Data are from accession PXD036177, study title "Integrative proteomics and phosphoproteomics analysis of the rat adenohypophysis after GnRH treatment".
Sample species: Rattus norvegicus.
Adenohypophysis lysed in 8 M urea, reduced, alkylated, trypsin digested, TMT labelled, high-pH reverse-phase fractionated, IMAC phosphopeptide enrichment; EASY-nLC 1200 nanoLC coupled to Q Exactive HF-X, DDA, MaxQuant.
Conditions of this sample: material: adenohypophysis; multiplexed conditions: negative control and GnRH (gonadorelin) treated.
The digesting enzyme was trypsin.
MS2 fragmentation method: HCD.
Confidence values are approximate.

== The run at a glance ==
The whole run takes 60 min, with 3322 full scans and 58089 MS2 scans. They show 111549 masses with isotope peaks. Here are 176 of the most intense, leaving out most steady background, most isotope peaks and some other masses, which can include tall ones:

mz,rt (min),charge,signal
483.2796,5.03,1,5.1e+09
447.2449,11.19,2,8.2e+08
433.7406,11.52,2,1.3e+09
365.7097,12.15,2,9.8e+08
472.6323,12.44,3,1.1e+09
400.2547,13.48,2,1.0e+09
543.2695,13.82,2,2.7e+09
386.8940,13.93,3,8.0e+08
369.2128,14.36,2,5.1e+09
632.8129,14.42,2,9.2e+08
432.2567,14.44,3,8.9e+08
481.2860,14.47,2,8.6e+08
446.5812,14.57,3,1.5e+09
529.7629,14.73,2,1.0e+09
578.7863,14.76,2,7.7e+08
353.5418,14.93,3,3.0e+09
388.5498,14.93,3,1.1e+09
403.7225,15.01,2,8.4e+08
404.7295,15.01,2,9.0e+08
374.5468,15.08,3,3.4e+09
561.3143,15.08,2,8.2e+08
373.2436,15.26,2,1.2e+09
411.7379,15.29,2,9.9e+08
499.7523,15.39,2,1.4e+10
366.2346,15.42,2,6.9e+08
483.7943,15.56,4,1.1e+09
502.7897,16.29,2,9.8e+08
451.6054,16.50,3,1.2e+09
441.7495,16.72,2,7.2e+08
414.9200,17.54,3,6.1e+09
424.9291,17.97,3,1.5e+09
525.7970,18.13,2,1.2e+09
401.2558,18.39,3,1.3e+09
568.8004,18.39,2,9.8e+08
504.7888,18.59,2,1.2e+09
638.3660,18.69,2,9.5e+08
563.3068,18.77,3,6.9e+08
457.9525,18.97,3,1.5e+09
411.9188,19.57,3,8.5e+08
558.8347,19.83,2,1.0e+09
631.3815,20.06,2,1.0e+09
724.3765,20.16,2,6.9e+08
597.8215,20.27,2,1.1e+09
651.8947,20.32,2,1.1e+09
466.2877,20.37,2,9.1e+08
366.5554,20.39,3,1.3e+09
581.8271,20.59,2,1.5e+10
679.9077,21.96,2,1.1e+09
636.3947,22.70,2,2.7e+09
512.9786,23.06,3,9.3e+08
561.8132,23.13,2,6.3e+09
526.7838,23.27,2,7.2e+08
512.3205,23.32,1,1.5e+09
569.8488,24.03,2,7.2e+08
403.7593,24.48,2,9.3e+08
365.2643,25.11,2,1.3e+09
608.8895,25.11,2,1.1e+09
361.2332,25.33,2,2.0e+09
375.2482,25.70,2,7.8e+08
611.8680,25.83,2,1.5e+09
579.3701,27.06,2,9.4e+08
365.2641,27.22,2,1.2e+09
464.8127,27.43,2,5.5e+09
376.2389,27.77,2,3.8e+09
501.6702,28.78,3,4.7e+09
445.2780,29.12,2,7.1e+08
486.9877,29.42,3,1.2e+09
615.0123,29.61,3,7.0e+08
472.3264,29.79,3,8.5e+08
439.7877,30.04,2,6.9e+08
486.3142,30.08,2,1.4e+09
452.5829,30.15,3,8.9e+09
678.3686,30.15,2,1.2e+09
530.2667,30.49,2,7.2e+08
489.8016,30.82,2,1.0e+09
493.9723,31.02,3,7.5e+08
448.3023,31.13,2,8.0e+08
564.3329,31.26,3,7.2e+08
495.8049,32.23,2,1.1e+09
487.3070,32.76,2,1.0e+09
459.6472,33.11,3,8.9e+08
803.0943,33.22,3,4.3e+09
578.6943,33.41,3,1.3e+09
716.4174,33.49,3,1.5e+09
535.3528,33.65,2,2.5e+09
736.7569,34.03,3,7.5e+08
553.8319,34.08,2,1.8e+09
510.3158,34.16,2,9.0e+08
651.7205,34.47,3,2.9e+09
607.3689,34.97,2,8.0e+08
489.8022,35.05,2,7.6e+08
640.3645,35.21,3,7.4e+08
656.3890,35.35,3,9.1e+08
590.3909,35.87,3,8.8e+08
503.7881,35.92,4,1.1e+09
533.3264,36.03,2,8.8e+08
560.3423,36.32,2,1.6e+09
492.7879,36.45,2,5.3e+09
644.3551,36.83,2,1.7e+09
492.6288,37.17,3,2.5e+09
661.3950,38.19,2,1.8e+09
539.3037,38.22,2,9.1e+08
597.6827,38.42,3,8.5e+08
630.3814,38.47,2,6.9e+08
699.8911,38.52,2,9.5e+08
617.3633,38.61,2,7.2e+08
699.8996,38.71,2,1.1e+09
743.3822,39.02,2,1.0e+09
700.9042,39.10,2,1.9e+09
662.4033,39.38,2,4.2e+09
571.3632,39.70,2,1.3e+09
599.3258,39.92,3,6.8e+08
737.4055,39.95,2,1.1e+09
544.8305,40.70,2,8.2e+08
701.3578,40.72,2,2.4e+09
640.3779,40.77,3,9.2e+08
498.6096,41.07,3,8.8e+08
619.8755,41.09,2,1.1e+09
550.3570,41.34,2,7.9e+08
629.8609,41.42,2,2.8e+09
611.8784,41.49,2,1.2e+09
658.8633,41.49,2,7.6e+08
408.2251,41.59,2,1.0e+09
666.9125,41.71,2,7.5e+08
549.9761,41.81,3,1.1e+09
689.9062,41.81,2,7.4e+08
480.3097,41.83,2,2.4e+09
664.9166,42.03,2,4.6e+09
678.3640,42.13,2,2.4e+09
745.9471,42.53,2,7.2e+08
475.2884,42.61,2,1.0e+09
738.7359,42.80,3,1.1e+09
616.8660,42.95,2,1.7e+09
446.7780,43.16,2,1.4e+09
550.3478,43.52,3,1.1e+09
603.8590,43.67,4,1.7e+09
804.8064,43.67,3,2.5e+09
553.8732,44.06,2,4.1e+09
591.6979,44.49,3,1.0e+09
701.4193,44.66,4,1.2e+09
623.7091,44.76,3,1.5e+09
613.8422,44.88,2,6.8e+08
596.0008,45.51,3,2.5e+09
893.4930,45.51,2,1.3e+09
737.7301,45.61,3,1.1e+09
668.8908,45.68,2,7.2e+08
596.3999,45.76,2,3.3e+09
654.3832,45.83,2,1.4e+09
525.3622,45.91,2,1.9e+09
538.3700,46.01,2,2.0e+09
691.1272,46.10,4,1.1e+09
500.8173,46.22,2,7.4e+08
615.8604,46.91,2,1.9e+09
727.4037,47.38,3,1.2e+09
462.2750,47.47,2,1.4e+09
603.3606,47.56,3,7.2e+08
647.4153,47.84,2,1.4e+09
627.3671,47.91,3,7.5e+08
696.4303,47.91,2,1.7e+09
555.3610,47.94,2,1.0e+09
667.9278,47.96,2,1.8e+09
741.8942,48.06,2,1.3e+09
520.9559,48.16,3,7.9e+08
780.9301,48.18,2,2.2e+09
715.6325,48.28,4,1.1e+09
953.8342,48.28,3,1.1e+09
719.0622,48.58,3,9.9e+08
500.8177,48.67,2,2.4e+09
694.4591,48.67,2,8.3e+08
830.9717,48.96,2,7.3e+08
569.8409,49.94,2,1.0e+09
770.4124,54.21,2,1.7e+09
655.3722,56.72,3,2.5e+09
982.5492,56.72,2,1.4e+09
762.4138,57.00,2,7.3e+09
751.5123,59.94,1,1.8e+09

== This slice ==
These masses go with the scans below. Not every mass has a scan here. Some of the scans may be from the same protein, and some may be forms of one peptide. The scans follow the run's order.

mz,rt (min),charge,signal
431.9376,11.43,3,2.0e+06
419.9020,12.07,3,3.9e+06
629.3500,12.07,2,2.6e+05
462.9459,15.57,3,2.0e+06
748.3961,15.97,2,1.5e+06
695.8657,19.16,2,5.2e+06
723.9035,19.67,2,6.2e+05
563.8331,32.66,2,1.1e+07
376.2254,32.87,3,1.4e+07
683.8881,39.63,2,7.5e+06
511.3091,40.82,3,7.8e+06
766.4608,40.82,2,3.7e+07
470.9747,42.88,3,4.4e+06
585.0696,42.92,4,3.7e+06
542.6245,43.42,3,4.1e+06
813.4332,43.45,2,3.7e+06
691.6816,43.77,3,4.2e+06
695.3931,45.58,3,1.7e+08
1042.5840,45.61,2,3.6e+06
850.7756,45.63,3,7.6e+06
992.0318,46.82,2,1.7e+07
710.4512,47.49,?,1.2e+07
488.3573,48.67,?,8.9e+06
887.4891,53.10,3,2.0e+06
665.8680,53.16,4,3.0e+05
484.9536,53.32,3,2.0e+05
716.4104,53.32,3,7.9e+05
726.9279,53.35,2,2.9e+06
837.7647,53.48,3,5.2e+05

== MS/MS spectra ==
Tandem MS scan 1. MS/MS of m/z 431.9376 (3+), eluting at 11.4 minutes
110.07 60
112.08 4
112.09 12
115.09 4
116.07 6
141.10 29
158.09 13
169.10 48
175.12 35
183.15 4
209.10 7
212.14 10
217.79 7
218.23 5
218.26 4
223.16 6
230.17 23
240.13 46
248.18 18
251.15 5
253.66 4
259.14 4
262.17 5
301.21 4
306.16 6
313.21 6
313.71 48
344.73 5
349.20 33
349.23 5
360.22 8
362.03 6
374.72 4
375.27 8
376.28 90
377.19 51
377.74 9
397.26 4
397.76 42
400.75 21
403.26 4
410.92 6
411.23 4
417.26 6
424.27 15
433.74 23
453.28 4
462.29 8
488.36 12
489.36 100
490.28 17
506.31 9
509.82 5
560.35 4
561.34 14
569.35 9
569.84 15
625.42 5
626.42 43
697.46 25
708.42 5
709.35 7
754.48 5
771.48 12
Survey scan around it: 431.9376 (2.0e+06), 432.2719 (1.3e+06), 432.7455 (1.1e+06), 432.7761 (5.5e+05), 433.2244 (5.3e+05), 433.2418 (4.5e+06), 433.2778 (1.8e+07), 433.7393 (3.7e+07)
Sequence: (+229.16)-HRPLATITR
Match confidence: confident, 99%
Protein: Grifin (Grifin, O88644)
Identified fragments: [(175.12, "y1"), (561.34, "y5"), (771.48, "y7"), (262.17, "b2++"), (453.28, "b6++"), (509.82, "b7++"), (560.35, "b8++"), (158.09, "y1-NH3"), (259.14, "y2-NH3"), (506.31, "b2-NH3"), (253.66, "b2-NH3++"), (110.07, "immonium H"), (112.09, "immonium R-NH3"), (230.17, "whole tag")]

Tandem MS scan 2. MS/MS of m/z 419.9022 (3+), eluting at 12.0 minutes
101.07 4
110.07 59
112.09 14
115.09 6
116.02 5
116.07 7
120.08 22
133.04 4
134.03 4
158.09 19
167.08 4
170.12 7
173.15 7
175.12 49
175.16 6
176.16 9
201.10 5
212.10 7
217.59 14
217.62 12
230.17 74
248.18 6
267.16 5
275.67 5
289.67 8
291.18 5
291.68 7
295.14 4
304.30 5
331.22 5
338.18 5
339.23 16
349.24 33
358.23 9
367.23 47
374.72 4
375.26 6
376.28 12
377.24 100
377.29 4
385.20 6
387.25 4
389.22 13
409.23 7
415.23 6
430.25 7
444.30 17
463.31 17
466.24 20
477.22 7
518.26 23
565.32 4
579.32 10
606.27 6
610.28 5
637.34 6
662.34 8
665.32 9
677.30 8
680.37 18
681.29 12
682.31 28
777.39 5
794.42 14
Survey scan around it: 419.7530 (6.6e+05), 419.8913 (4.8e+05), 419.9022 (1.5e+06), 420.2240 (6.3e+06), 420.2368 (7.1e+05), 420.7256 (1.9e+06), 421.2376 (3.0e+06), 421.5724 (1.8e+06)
Sequence: (+229.16)-HPNTIQYR
Match confidence: confident, 99%
Protein: Serine/threonine-protein kinase TAO2 (Taok2, Q9JLS3)
Identified fragments: [(175.12, "y1"), (338.18, "y2"), (466.24, "y3"), (680.37, "y5"), (794.42, "y6"), (367.23, "b1"), (289.67, "b3++"), (158.09, "y1-NH3"), (777.39, "y6-NH3"), (662.34, "b4-NH3"), (339.23, "a1"), (101.07, "immonium Q"), (110.07, "immonium H"), (112.09, "immonium R-NH3"), (230.17, "whole tag")]

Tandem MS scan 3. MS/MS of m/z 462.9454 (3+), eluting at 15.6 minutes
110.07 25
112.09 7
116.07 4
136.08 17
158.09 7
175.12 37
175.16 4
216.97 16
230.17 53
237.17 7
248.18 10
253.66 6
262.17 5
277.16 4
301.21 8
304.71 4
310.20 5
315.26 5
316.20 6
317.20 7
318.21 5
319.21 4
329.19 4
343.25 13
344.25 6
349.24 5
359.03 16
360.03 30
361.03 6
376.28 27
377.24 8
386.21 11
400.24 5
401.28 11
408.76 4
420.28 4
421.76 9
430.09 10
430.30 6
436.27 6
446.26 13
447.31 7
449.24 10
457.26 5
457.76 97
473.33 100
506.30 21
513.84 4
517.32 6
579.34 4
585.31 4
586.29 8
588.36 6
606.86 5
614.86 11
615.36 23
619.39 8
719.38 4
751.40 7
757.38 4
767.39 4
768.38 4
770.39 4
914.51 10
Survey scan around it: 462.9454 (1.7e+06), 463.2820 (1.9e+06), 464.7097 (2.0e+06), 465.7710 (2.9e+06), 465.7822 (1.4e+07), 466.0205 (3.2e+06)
Sequence: (+229.16)-RHLYDPK(+229.16)
Match confidence: leaning, 80%
Also possible: anything else (doubtful, 20%)
Protein: Calponin-3 (Cnn3, P37397) (or a close relative), if the peptide is right
Identified fragments: [(376.28, "y1"), (473.33, "y2"), (237.17, "y2++"), (588.36, "y3"), (262.17, "b2++"), (400.24, "b4++"), (914.51, "b5"), (457.76, "b5++"), (506.30, "b2-NH3"), (253.66, "b2-NH3++"), (619.39, "b3-NH3"), (310.20, "b3-NH3++"), (449.24, "b5-NH3++"), (110.07, "immonium H"), (112.09, "immonium R-NH3"), (136.08, "immonium Y"), (230.17, "whole tag")]

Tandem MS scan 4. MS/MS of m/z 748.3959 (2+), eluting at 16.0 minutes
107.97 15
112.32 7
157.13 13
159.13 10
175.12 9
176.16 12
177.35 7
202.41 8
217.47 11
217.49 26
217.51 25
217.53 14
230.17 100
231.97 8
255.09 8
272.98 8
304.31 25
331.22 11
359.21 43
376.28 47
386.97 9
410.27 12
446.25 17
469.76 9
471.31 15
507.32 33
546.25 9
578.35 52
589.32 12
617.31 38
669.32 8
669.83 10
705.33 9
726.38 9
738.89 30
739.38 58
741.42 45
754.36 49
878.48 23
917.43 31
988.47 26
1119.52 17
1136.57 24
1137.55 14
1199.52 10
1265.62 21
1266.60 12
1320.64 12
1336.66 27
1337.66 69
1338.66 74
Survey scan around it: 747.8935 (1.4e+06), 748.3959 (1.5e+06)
Sequence: (+229.16)-ESGNHYAMK(+229.16) with an M+1 precursor
Match confidence: confident, 99%
Protein: cAMP-dependent protein kinase catalytic subunit alpha (Prkaca, P27791)
Identified fragments: [(376.28, "y1"), (507.32, "y2"), (578.35, "y3"), (741.42, "y4"), (878.48, "y5"), (1136.57, "y8"), (359.21, "b1"), (446.25, "b2"), (617.31, "b4"), (754.36, "b5"), (917.43, "b6"), (988.47, "b7"), (331.22, "a1"), (589.32, "a4"), (738.89, "prec-H2O++"), (739.38, "prec-NH3++"), (230.17, "whole tag")]

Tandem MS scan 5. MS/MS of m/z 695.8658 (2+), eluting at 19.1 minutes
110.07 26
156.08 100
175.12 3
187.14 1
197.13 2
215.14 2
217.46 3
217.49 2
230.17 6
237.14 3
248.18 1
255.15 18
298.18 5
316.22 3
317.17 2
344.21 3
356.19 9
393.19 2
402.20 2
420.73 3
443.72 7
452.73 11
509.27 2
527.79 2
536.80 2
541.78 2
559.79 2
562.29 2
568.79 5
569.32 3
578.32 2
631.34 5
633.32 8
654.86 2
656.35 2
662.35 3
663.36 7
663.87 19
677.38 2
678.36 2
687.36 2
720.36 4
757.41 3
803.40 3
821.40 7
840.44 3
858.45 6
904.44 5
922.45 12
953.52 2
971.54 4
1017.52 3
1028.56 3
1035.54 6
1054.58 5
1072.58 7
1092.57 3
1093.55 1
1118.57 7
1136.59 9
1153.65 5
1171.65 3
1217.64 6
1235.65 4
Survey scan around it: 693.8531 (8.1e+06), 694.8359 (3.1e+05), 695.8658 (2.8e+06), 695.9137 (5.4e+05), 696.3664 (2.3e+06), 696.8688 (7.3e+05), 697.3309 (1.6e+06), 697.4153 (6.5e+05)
Sequence: (+229.16)-NM(+15.99)AASTTITVH
Match confidence: confident, 99%
Protein: CD166 antigen (Alcam, O35112)
Identified fragments: [(156.08, "y1"), (255.15, "y2"), (356.19, "y3"), (344.21, "b1"), (562.29, "b3"), (633.32, "b4"), (720.36, "b5"), (821.40, "b6"), (922.45, "b7"), (1035.54, "b8"), (1136.59, "b9"), (1235.65, "b10"), (237.14, "y2-H2O"), (656.35, "b5-CH4SO"), (757.41, "b6-CH4SO"), (803.40, "b6-H2O"), (858.45, "b7-CH4SO"), (904.44, "b7-H2O"), (971.54, "b8-CH4SO"), (1017.52, "b8-H2O"), (1072.58, "b9-CH4SO"), (1118.57, "b9-H2O"), (1217.64, "b10-H2O"), (316.22, "a1"), (663.87, "prec-CH4SO++"), (187.14, "internal TI-CO"), (197.13, "internal TI-H2O"), (215.14, "internal TI"), (110.07, "immonium H"), (230.17, "whole tag")]

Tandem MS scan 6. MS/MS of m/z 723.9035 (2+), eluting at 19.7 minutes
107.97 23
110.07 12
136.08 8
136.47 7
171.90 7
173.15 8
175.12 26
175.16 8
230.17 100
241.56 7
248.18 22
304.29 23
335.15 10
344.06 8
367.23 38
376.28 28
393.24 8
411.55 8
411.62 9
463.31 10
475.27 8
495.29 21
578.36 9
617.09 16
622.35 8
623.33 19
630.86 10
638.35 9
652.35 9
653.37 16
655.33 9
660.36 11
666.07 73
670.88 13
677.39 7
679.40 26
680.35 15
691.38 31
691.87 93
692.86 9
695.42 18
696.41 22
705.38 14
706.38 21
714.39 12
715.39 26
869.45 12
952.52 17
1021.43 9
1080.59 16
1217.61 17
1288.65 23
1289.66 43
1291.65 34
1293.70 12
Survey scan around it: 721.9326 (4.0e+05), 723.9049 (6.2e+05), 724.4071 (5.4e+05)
Sequence: (+229.16)-HQC(+57.02)ITAMK(+229.16)
Match confidence: confident, 99%
Protein: Nuclear pore complex protein Nup98-Nup96 (Nup98, P49793)
Identified fragments: [(376.28, "y1"), (578.36, "y3"), (679.40, "y4"), (952.52, "y6"), (1080.59, "y7"), (367.23, "b1"), (495.29, "b2"), (655.33, "b3"), (869.45, "b5"), (715.39, "prec-NH3++"), (110.07, "immonium H"), (230.17, "whole tag")]

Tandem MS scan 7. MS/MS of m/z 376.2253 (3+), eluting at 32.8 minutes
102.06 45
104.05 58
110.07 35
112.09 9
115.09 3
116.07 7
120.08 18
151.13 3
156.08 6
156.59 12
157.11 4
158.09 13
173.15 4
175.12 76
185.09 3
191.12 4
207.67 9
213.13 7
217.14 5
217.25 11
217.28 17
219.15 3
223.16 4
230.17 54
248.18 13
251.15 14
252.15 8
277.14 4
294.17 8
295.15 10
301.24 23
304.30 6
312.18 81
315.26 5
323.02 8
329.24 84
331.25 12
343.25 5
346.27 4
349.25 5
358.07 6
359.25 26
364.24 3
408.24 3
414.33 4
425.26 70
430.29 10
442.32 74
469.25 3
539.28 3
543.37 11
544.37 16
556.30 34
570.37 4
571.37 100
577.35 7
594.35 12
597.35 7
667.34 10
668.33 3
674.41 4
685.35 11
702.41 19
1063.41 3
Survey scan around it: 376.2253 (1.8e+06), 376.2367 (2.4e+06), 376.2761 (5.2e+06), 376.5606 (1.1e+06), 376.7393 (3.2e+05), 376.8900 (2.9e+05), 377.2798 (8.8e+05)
Sequence: (+229.16)-VIEMLHR
Match confidence: confident, 99%
Protein: Nuclear pore complex protein Nup98-Nup96 (Nup98, P49793)
Identified fragments: [(175.12, "y1"), (312.18, "y2"), (156.59, "y2++"), (425.26, "y3"), (213.13, "y3++"), (556.30, "y4"), (685.35, "y5"), (329.24, "b1"), (442.32, "b2"), (571.37, "b3"), (702.41, "b4"), (157.11, "y1-H2O"), (158.09, "y1-NH3"), (294.17, "y2-H2O"), (295.15, "y2-NH3"), (408.24, "y3-NH3"), (539.28, "y4-NH3"), (667.34, "y5-H2O"), (301.24, "a1"), (414.33, "a2"), (543.37, "a3"), (674.41, "a4"), (223.16, "internal LH-CO"), (251.15, "internal LH"), (102.06, "immonium E"), (104.05, "immonium M"), (110.07, "immonium H"), (112.09, "immonium R-NH3"), (230.17, "whole tag")]

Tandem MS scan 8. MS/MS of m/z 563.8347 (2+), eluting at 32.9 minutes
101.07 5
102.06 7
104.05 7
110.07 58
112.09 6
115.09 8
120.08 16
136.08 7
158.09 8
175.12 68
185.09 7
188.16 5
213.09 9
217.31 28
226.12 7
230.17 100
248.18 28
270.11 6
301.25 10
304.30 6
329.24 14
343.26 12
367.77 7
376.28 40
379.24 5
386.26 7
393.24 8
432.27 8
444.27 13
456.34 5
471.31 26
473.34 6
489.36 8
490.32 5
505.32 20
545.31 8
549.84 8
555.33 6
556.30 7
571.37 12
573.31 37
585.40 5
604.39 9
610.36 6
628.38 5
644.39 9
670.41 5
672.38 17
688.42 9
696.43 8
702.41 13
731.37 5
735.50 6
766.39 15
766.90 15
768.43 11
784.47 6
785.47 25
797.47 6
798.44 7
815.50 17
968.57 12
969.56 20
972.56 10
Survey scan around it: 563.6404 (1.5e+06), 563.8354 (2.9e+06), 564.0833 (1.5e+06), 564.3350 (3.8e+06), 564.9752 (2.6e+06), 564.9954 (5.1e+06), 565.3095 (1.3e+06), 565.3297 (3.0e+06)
The same neutral mass as scan 7, at another charge and at about the same time. Shared peaks include that scan's b1, b3, b4, y1 and y4.
Sequence: (+229.16)-VIEMLHR
Match confidence: fairly confident, 95%
Protein: Nuclear pore complex protein Nup98-Nup96 (Nup98, P49793)
Identified fragments: [(175.12, "y1"), (556.30, "y4"), (798.44, "y6"), (329.24, "b1"), (571.37, "b3"), (702.41, "b4"), (815.50, "b5"), (158.09, "y1-NH3"), (797.47, "b5-H2O"), (301.25, "a1"), (555.33, "prec-NH3++"), (102.06, "immonium E"), (104.05, "immonium M"), (110.07, "immonium H"), (112.09, "immonium R-NH3"), (230.17, "whole tag")]

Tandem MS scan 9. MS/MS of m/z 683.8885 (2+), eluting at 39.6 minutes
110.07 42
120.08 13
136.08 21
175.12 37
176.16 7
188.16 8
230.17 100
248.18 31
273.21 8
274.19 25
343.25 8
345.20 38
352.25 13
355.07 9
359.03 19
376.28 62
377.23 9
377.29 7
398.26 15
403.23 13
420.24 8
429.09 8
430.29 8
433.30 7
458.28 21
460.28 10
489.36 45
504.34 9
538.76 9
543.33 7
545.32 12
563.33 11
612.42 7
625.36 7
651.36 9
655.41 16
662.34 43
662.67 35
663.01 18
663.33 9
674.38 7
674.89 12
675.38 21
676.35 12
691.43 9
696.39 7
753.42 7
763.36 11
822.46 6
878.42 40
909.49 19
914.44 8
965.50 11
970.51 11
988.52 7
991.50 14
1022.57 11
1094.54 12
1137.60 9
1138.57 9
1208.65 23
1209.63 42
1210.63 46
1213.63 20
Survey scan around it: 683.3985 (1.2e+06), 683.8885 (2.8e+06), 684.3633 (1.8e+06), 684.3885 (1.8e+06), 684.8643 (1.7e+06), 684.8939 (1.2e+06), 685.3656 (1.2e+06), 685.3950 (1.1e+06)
Sequence: (+229.16)-DISMSDLK(+229.16)
Match confidence: confident, 99%
Protein: Exocyst complex component 6 (Exoc6, O54923)
Identified fragments: [(376.28, "y1"), (489.36, "y2"), (691.43, "y4"), (822.46, "y5"), (909.49, "y6"), (1022.57, "y7"), (345.20, "b1"), (458.28, "b2"), (545.32, "b3"), (676.35, "b4"), (878.42, "b6"), (991.50, "b7"), (430.29, "a2"), (674.89, "prec-H2O++"), (675.38, "prec-NH3++"), (230.17, "whole tag")]

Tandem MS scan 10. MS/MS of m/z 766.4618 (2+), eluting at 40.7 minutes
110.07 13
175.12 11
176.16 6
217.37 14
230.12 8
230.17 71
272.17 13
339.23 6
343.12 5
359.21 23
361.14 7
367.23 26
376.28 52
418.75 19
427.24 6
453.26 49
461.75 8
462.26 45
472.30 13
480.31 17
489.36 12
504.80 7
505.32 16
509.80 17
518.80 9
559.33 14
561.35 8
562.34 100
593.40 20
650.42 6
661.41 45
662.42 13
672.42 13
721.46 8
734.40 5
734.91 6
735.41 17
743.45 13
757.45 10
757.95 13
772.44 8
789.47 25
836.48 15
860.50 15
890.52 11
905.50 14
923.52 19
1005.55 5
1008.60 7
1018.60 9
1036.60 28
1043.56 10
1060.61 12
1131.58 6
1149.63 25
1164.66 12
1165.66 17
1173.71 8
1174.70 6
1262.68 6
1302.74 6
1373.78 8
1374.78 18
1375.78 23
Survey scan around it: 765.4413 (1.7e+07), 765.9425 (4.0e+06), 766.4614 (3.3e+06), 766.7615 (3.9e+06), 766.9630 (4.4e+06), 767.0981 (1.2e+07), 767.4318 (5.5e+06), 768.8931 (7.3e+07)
Sequence: (+229.16)-ELSLAGNELK(+229.16)
Match confidence: confident, 99%
Protein: Ribonuclease inhibitor (Rnh1, P29315)
Identified fragments: [(376.28, "y1"), (489.36, "y2"), (789.47, "y5"), (860.50, "y6"), (1060.61, "y8"), (1173.71, "y9"), (359.21, "b1"), (472.30, "b2"), (559.33, "b3"), (672.42, "b4"), (743.45, "b5"), (1043.56, "b8"), (772.44, "y5-NH3"), (757.45, "prec-H2O++"), (757.95, "prec-NH3++"), (230.17, "whole tag")]
Likely co-fragmented peptide: (+229.16)-HLIGADSLIGSDTQVGEK(+229.16)/3 at m/z 766.76, with b2 480.31, y2 505.32, y3 562.34, b3 593.40, b4 650.42, y4 661.41, b6 836.48, y6 890.52, b7 923.52, b8 1036.60, y10 1262.68

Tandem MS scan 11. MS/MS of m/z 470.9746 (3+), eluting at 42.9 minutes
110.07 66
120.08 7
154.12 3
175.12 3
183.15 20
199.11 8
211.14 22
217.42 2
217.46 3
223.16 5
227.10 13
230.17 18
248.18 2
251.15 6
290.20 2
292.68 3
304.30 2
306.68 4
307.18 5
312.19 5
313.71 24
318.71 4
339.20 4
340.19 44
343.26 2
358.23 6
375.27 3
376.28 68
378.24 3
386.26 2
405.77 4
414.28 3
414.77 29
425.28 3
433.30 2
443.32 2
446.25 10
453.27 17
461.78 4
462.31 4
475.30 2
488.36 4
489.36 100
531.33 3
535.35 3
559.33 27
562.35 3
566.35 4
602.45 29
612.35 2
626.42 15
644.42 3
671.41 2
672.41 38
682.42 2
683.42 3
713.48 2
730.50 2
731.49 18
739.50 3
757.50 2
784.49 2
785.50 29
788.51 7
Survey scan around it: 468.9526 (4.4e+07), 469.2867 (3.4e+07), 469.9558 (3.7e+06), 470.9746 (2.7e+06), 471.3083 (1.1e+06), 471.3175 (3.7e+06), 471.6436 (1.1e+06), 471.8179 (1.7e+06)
Sequence: (+229.16)-SELLLHLK(+229.16)
Match confidence: leaning, 80%
Also possible: anything else (doubtful, 20%)
Protein: Ras association domain-containing protein 2 (Rassf2, Q3B7D5), if the peptide is right
Identified fragments: [(376.28, "y1"), (489.36, "y2"), (626.42, "y3"), (313.71, "y3++"), (739.50, "y4"), (446.25, "b2"), (559.33, "b3"), (672.41, "b4"), (785.50, "b5"), (461.78, "b6++"), (531.33, "a3"), (644.42, "a4"), (757.50, "a5"), (223.16, "internal LH-CO"), (251.15, "internal LH"), (110.07, "immonium H"), (230.17, "whole tag")]

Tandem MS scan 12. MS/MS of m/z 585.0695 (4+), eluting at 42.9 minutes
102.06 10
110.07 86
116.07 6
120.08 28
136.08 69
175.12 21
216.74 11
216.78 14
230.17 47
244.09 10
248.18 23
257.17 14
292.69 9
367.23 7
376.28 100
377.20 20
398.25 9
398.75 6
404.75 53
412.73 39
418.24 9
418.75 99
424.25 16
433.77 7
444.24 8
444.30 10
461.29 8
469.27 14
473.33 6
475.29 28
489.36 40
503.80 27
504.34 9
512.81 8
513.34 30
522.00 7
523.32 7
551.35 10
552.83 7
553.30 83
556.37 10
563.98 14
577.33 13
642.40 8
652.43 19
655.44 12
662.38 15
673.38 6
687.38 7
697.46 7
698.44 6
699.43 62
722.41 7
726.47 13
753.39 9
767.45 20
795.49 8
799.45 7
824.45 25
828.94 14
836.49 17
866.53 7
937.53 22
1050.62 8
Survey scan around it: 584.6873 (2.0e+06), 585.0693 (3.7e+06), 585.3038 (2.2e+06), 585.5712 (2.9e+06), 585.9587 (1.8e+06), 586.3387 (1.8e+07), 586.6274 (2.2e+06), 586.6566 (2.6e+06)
Sequence: (+229.16)-HLASDAIINENYDYLK(+229.16)
Match confidence: confident, 99%
Protein: Nuclear pore complex protein Nup98-Nup96 (Nup98, P49793)
Identified fragments: [(376.28, "y1"), (489.36, "y2"), (652.43, "y3"), (767.45, "y4"), (367.23, "b1"), (551.35, "b3"), (377.20, "b5++"), (824.45, "b6"), (412.73, "b6++"), (937.53, "b7"), (469.27, "b7++"), (1050.62, "b8"), (102.06, "immonium E"), (110.07, "immonium H"), (136.08, "immonium Y"), (230.17, "whole tag")]

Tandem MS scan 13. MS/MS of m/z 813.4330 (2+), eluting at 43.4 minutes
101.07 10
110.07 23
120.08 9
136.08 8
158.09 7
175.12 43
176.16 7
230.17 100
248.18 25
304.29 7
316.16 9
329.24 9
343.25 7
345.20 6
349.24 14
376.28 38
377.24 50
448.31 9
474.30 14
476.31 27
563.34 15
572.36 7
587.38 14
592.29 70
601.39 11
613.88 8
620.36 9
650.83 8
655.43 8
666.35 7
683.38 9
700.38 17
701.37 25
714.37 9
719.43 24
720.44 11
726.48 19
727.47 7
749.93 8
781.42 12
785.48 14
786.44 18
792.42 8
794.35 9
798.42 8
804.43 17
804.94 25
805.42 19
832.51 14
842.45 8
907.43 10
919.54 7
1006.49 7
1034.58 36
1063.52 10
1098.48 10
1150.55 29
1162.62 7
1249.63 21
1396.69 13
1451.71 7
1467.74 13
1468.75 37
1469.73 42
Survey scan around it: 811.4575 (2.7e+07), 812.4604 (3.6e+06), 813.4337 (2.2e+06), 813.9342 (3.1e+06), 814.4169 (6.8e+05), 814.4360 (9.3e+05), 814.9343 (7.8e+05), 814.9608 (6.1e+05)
Sequence: (+229.16)-FVSGVLSDQMSAR
Match confidence: confident, 99%
Protein: Solute carrier family 37 member 4 (Slc37a4, A0A0G2JTY3)
Identified fragments: [(175.12, "y1"), (592.29, "y5"), (794.35, "y7"), (907.43, "y8"), (1006.49, "y9"), (1063.52, "y10"), (1150.55, "y11"), (1249.63, "y12"), (377.24, "b1"), (476.31, "b2"), (563.34, "b3"), (620.36, "b4"), (719.43, "b5"), (832.51, "b6"), (919.54, "b7"), (1034.58, "b8"), (1162.62, "b9"), (158.09, "y1-NH3"), (316.16, "y3-NH3"), (349.24, "a1"), (448.31, "a2"), (804.43, "prec-H2O++"), (101.07, "immonium Q"), (120.08, "immonium F"), (230.17, "whole tag"), (804.94, "prec-H2O++ isotope")]

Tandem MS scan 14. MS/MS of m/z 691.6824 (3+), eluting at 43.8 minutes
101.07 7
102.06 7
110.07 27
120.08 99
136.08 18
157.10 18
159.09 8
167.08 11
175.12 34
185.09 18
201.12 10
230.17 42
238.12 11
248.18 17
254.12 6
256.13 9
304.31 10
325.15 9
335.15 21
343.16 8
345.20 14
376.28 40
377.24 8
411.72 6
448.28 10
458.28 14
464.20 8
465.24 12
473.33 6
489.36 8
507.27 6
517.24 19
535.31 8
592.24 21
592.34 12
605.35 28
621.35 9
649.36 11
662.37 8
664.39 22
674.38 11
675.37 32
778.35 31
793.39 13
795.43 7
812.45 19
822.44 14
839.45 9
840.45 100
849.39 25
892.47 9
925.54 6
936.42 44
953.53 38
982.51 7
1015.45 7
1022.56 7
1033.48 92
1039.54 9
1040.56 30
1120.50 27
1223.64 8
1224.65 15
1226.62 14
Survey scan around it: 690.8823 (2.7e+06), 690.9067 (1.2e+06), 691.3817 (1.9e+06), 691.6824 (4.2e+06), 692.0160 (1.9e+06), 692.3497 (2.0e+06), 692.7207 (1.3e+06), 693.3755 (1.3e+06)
Sequence: (+229.16)-FASGTFLSPSASVQEC(+57.02)R
Match confidence: confident, 99%
Protein: Nuclear pore complex protein Nup98-Nup96 (Nup98, P49793)
Identified fragments: [(175.12, "y1"), (335.15, "y2"), (464.20, "y3"), (778.35, "y6"), (849.39, "y7"), (936.42, "y8"), (1033.48, "y9"), (517.24, "y9++"), (1120.50, "y10"), (377.24, "b1"), (448.28, "b2"), (535.31, "b3"), (592.34, "b4"), (840.45, "b6"), (953.53, "b7"), (1040.56, "b8"), (1224.65, "b10"), (1015.45, "y9-H2O"), (675.37, "b5-H2O"), (822.44, "b6-H2O"), (1022.56, "b8-H2O"), (812.45, "a6"), (925.54, "a7"), (157.10, "internal SP-CO"), (167.08, "internal SP-H2O"), (185.09, "internal SP"), (201.12, "internal LS"), (238.12, "internal PSA-H2O"), (256.13, "internal PSA"), (343.16, "internal SPSA"), (101.07, "immonium Q"), (102.06, "immonium E"), (120.08, "immonium F"), (230.17, "whole tag")]

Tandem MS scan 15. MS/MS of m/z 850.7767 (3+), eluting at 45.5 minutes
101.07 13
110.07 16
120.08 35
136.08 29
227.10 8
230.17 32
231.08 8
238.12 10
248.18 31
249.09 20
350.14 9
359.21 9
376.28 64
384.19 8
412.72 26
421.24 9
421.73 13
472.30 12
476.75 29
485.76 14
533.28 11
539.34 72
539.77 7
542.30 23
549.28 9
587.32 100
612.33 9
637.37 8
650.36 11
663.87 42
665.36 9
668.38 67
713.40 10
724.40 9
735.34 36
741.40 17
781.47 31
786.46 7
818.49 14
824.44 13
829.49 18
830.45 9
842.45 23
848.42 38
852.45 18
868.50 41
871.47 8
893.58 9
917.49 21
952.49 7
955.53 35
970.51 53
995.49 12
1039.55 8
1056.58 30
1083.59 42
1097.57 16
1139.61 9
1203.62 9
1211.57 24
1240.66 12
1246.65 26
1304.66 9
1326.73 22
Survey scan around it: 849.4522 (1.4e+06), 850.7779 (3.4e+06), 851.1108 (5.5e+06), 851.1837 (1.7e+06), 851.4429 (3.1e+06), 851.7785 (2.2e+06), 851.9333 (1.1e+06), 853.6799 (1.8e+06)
Sequence: (+229.16)-EIDPGTQLYTM(+15.99)TSSLEYK(+229.16)
Match confidence: confident, 99%
Protein: CD166 antigen (Alcam, O35112)
Identified fragments: [(376.28, "y1"), (539.34, "y2"), (668.38, "y3"), (781.47, "y4"), (868.50, "y5"), (955.53, "y6"), (1056.58, "y7"), (1203.62, "y8"), (1304.66, "y9"), (359.21, "b1"), (472.30, "b2"), (587.32, "b3"), (741.40, "b5"), (842.45, "b6"), (970.51, "b7"), (1083.59, "b8"), (1246.65, "b9"), (1039.55, "y7-NH3"), (1139.61, "y8-CH4SO"), (1240.66, "y9-CH4SO"), (824.44, "b6-H2O"), (952.49, "b7-H2O"), (713.40, "a5"), (231.08, "internal TM(+15.99)-H2O"), (249.09, "internal TM(+15.99)"), (350.14, "internal TM(+15.99)T"), (384.19, "internal PGTQ"), (101.07, "immonium Q"), (136.08, "immonium Y"), (230.17, "whole tag")]

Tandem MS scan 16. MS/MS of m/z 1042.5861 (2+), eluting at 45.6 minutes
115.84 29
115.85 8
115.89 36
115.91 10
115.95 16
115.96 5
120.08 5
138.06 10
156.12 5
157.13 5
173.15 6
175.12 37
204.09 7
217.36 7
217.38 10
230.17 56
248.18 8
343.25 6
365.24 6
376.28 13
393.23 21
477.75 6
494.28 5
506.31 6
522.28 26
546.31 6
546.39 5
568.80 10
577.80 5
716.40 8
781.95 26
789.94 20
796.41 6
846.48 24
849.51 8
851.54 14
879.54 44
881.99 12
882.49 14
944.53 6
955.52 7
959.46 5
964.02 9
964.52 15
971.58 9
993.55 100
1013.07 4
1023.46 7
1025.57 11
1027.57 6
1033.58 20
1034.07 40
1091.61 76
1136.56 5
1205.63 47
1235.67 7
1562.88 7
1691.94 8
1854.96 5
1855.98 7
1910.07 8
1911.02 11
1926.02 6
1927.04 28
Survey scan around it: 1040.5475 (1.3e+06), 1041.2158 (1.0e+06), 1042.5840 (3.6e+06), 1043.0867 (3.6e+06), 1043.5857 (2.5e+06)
Sequence: (+229.16)-YEK(+229.16)PDGSPVFIAFR
Match confidence: confident, 99%
Protein: CD166 antigen (Alcam, O35112)
Identified fragments: [(175.12, "y1"), (506.31, "y4"), (993.55, "y9"), (1205.63, "y11"), (1562.88, "y12"), (781.95, "y12++"), (393.23, "b1"), (522.28, "b2"), (879.54, "b3"), (1091.61, "b5"), (1235.67, "b7"), (716.40, "b9++"), (789.94, "b10++"), (1691.94, "b11"), (846.48, "b11++"), (881.99, "b12++"), (1910.07, "b13"), (955.52, "b13++"), (365.24, "a1"), (494.28, "a2"), (851.54, "a3"), (1033.58, "prec-H2O++"), (1034.07, "prec-NH3++"), (120.08, "immonium F"), (230.17, "whole tag"), (882.49, "b12++ isotope")]

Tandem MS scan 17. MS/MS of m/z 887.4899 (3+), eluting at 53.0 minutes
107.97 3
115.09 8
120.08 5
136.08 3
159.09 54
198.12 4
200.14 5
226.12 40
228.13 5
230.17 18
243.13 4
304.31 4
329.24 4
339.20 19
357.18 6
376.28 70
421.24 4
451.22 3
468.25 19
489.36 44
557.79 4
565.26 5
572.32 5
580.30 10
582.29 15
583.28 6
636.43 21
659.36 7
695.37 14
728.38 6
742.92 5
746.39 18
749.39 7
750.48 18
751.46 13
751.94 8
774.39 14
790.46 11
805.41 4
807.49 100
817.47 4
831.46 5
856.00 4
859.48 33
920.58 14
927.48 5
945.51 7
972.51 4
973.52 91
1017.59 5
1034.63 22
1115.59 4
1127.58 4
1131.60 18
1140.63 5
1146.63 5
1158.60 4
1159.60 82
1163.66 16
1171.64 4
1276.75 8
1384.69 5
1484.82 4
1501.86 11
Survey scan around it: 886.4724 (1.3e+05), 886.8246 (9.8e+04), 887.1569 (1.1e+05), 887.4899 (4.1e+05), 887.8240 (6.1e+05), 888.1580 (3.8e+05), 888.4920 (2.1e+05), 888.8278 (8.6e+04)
Sequence: (+229.16)-VNESSLNWPQLENIGNFIK(+229.16)
Match confidence: confident, 99%
Protein: Calponin-3 (Cnn3, P37397)
Identified fragments: [(376.28, "y1"), (489.36, "y2"), (636.43, "y3"), (750.48, "y4"), (807.49, "y5"), (920.58, "y6"), (1034.63, "y7"), (1163.66, "y8"), (1276.75, "y9"), (1501.86, "y11"), (329.24, "b1"), (572.32, "b3"), (659.36, "b4"), (746.39, "b5"), (859.48, "b6"), (973.52, "b7"), (1159.60, "b8"), (790.46, "y5-NH3"), (1017.59, "y7-NH3"), (1146.63, "y8-NH3"), (742.92, "y11-NH3++"), (728.38, "b5-H2O"), (1131.60, "a8"), (198.12, "internal PQ-CO"), (200.14, "internal LN-CO"), (226.12, "internal PQ"), (228.13, "internal LN"), (243.13, "internal LE"), (339.20, "internal PQL"), (357.18, "internal LEN"), (468.25, "internal PQLE"), (582.29, "internal PQLEN"), (695.37, "internal PQLENI"), (120.08, "immonium F"), (159.09, "immonium W"), (230.17, "whole tag")]

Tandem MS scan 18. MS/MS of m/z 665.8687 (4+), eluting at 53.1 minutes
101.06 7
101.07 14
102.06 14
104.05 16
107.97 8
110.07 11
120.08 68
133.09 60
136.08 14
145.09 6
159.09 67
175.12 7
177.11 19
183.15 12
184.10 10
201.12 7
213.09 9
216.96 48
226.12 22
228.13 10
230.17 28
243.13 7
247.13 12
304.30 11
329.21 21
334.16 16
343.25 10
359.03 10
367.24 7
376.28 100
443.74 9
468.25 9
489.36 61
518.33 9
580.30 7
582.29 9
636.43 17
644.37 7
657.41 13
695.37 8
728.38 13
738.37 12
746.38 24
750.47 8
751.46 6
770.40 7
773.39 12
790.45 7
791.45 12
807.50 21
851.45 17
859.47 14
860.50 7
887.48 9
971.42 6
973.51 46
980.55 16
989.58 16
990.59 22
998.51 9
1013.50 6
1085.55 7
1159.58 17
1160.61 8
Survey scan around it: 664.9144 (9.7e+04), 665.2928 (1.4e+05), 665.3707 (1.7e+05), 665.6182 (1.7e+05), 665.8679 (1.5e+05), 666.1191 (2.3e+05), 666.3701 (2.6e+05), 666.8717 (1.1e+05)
Same neutral mass as scan 17, in a different charge state and at about the same time. The peaks in common include that scan's b6, b7, b8, y1, y2, y3, y4 and y5.
Sequence: (+229.16)-VNESSLNWPQLENIGNFIK(+229.16)
Match confidence: confident, 99%
Protein: Calponin-3 (Cnn3, P37397)
Identified fragments: [(376.28, "y1"), (489.36, "y2"), (636.43, "y3"), (750.47, "y4"), (807.50, "y5"), (746.38, "b5"), (859.47, "b6"), (973.51, "b7"), (1159.58, "b8"), (728.38, "b5-H2O"), (201.12, "internal SL"), (226.12, "internal PQ"), (228.13, "internal LN"), (243.13, "internal LE"), (468.25, "internal PQLE"), (582.29, "internal PQLEN"), (101.07, "immonium Q"), (102.06, "immonium E"), (120.08, "immonium F"), (159.09, "immonium W"), (230.17, "whole tag")]

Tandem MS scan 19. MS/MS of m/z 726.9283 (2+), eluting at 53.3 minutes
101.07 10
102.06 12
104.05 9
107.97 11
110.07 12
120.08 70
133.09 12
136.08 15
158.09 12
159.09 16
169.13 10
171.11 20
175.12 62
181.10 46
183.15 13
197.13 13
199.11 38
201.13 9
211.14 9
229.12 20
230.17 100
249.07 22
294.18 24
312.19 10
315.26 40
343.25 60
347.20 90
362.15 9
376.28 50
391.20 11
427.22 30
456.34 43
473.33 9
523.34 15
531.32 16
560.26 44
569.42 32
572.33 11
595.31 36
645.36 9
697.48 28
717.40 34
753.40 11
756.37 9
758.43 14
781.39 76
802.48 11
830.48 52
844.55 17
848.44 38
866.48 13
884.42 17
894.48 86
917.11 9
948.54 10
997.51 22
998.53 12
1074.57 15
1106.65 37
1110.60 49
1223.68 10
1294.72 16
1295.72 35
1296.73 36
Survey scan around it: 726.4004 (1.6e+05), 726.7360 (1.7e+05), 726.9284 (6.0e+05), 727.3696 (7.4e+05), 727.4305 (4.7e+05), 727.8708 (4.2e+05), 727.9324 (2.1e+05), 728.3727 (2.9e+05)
Sequence: (+229.16)-ILIQFFDTAR
Match confidence: confident, 99%
Protein: Solute carrier family 35 member B1 (Slc35b1, Q6V7K3)
Identified fragments: [(175.12, "y1"), (347.20, "y3"), (756.37, "y6"), (884.42, "y7"), (997.51, "y8"), (1110.60, "y9"), (343.25, "b1"), (456.34, "b2"), (569.42, "b3"), (697.48, "b4"), (844.55, "b5"), (1106.65, "b7"), (158.09, "y1-NH3"), (315.26, "a1"), (101.07, "immonium Q"), (120.08, "immonium F"), (230.17, "whole tag")]

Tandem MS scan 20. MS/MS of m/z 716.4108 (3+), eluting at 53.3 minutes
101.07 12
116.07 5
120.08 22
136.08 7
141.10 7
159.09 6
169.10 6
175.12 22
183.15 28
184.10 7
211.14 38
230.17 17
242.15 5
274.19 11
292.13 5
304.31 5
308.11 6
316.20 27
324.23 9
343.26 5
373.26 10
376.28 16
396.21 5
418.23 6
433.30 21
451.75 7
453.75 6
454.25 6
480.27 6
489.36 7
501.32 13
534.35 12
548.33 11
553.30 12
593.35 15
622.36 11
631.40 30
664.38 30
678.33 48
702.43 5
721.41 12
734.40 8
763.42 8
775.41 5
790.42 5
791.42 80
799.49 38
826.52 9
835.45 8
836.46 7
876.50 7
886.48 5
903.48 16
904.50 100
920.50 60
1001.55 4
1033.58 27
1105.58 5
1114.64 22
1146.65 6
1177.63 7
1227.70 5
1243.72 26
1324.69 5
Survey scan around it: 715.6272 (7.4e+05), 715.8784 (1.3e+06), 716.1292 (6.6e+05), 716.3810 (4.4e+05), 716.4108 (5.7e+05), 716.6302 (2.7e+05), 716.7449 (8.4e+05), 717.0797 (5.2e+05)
Sequence: (+229.16)-W(+31.99)TELLPLIQQYQVVR
Match confidence: fairly confident, 85%
Also possible: anything else (doubtful, 15%)
Protein: Ribonuclease inhibitor (Rnh1, P29315)
Identified fragments: [(175.12, "y1"), (274.19, "y2"), (373.26, "y3"), (664.38, "y5"), (920.50, "y7"), (1033.58, "y8"), (1146.65, "y9"), (1243.72, "y10"), (622.36, "y10++"), (678.33, "b3"), (791.42, "b4"), (904.50, "b5"), (1001.55, "b6"), (1114.64, "b7"), (775.41, "y6-NH3"), (763.42, "a4"), (876.50, "a5"), (183.15, "internal LP-CO"), (211.14, "internal LP"), (242.15, "internal IQ"), (292.13, "internal QY"), (324.23, "internal LLP"), (101.07, "immonium Q"), (136.08, "immonium Y"), (159.09, "immonium W"), (230.17, "whole tag")]

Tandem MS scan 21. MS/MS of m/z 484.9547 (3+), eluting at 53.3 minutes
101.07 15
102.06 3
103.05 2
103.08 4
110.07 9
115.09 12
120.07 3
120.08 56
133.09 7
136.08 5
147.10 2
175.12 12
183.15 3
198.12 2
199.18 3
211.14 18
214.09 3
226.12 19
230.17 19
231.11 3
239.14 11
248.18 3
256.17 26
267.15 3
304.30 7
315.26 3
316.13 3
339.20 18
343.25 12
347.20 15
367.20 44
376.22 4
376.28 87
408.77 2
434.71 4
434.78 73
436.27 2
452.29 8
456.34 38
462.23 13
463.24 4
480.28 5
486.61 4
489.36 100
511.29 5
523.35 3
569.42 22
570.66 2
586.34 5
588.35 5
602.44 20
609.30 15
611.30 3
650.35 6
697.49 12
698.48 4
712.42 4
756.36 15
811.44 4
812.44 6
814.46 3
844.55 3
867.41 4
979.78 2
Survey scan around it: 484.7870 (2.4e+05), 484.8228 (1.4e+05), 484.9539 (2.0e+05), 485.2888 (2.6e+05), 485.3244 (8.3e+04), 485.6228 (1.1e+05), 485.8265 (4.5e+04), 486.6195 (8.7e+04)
The same neutral mass as scan 19, in a different charge state and at about the same time. Recurring here: scan 19's b1, b2, b3, b4, b5, y1, y3 and y6.
Sequence: (+229.16)-ILIQFFDTAR
Match confidence: confident, 99%
Protein: Solute carrier family 35 member B1 (Slc35b1, Q6V7K3)
Identified fragments: [(175.12, "y1"), (347.20, "y3"), (462.23, "y4"), (609.30, "y5"), (756.36, "y6"), (343.25, "b1"), (456.34, "b2"), (569.42, "b3"), (697.49, "b4"), (844.55, "b5"), (867.41, "y7-NH3"), (315.26, "a1"), (101.07, "immonium Q"), (120.08, "immonium F"), (230.17, "whole tag")]

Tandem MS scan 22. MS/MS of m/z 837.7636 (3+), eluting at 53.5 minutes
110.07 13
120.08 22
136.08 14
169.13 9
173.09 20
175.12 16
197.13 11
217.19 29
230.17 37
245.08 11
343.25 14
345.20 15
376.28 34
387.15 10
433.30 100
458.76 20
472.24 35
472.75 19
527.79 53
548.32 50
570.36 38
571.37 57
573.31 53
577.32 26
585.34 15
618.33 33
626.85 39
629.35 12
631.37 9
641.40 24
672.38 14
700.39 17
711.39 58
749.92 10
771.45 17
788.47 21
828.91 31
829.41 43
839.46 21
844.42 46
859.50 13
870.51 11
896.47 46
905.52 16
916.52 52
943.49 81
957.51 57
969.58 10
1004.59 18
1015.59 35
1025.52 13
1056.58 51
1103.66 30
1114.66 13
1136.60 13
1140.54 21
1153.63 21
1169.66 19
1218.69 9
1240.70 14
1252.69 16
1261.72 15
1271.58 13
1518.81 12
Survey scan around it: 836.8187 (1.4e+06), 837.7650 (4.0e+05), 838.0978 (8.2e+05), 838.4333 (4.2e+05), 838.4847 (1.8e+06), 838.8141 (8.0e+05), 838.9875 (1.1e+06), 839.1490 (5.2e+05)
Sequence: (+229.16)-WMAPEVILAMDEGQYDGK(+229.16)
Match confidence: confident, 99%
Protein: Serine/threonine-protein kinase TAO2 (Taok2, Q9JLS3) (or a close relative)
Identified fragments: [(376.28, "y1"), (433.30, "y2"), (548.32, "y3"), (711.39, "y4"), (896.47, "y6"), (1140.54, "y8"), (1271.58, "y9"), (618.33, "b3"), (844.42, "b5"), (943.49, "b6"), (1056.58, "b7"), (1169.66, "b8"), (1240.70, "b9"), (136.08, "immonium Y"), (230.17, "whole tag")]

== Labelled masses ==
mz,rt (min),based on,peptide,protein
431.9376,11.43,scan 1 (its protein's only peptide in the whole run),(+229.16)-HRPLATITR,Grifin (rests on one peptide)
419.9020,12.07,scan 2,(+229.16)-HPNTIQYR,Taok2
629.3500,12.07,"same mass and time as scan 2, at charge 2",(+229.16)-HPNTIQYR,Taok2
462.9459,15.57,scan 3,(+229.16)-RHLYDPK(+229.16) (uncertain),"Cnn3 (or a close relative), if the peptide is right"
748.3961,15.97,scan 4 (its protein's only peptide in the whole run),(+229.16)-ESGNHYAMK(+229.16) with an M+1 precursor,Prkaca (rests on one peptide)
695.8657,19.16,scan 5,(+229.16)-NM(+15.99)AASTTITVH,Alcam
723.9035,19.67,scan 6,(+229.16)-HQC(+57.02)ITAMK(+229.16),Nup98
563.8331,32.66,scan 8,(+229.16)-VIEMLHR,Nup98
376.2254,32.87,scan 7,(+229.16)-VIEMLHR,Nup98
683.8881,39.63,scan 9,(+229.16)-DISMSDLK(+229.16),Exoc6
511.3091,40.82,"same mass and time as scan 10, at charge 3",(+229.16)-ELSLAGNELK(+229.16),Rnh1
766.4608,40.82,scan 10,(+229.16)-ELSLAGNELK(+229.16),Rnh1
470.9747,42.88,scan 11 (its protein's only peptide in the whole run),(+229.16)-SELLLHLK(+229.16) (uncertain),"Rassf2, if the peptide is right (rests on one peptide)"
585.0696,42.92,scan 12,(+229.16)-HLASDAIINENYDYLK(+229.16),Nup98
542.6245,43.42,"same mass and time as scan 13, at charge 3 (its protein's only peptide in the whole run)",(+229.16)-FVSGVLSDQMSAR,Slc37a4 (rests on one peptide)
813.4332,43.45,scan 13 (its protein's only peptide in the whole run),(+229.16)-FVSGVLSDQMSAR,Slc37a4 (rests on one peptide)
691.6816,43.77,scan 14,(+229.16)-FASGTFLSPSASVQEC(+57.02)R,Nup98
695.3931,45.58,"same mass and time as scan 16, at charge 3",(+229.16)-YEK(+229.16)PDGSPVFIAFR,Alcam
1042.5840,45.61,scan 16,(+229.16)-YEK(+229.16)PDGSPVFIAFR,Alcam
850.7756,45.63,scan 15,(+229.16)-EIDPGTQLYTM(+15.99)TSSLEYK(+229.16),Alcam
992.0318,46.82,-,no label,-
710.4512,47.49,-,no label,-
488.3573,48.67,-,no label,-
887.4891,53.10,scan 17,(+229.16)-VNESSLNWPQLENIGNFIK(+229.16),Cnn3
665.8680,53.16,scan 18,(+229.16)-VNESSLNWPQLENIGNFIK(+229.16),Cnn3
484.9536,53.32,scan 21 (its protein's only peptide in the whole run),(+229.16)-ILIQFFDTAR,Slc35b1 (rests on one peptide)
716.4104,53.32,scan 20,(+229.16)-W(+31.99)TELLPLIQQYQVVR,Rnh1
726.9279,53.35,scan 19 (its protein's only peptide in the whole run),(+229.16)-ILIQFFDTAR,Slc35b1 (rests on one peptide)
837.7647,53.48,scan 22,(+229.16)-WMAPEVILAMDEGQYDGK(+229.16),Taok2 (or a close relative)

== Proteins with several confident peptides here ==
- Scans 2 and 22: 2 peptides of Serine/threonine-protein kinase TAO2 (Taok2, Q9JLS3). These scans cover residues 85-92 and 188-205 of its 1235 residues. 1 of the peptides could also come from a close relative.
- Scans 5, 15 and 16: 3 peptides of CD166 antigen (Alcam, O35112). These scans cover residues 58-71, 191-208 and 320-330 of its 583 residues.
- Scans 6, 7, 8, 12 and 14: 4 peptides of Nuclear pore complex protein Nup98-Nup96 (Nup98, P49793). These scans cover residues 186-193, 1052-1068, 1652-1667 and 1698-1704 of its 1816 residues.
- Scans 10 and 20: 2 peptides of Ribonuclease inhibitor (Rnh1, P29315). These scans cover residues 15-29 and 283-292 of its 456 residues.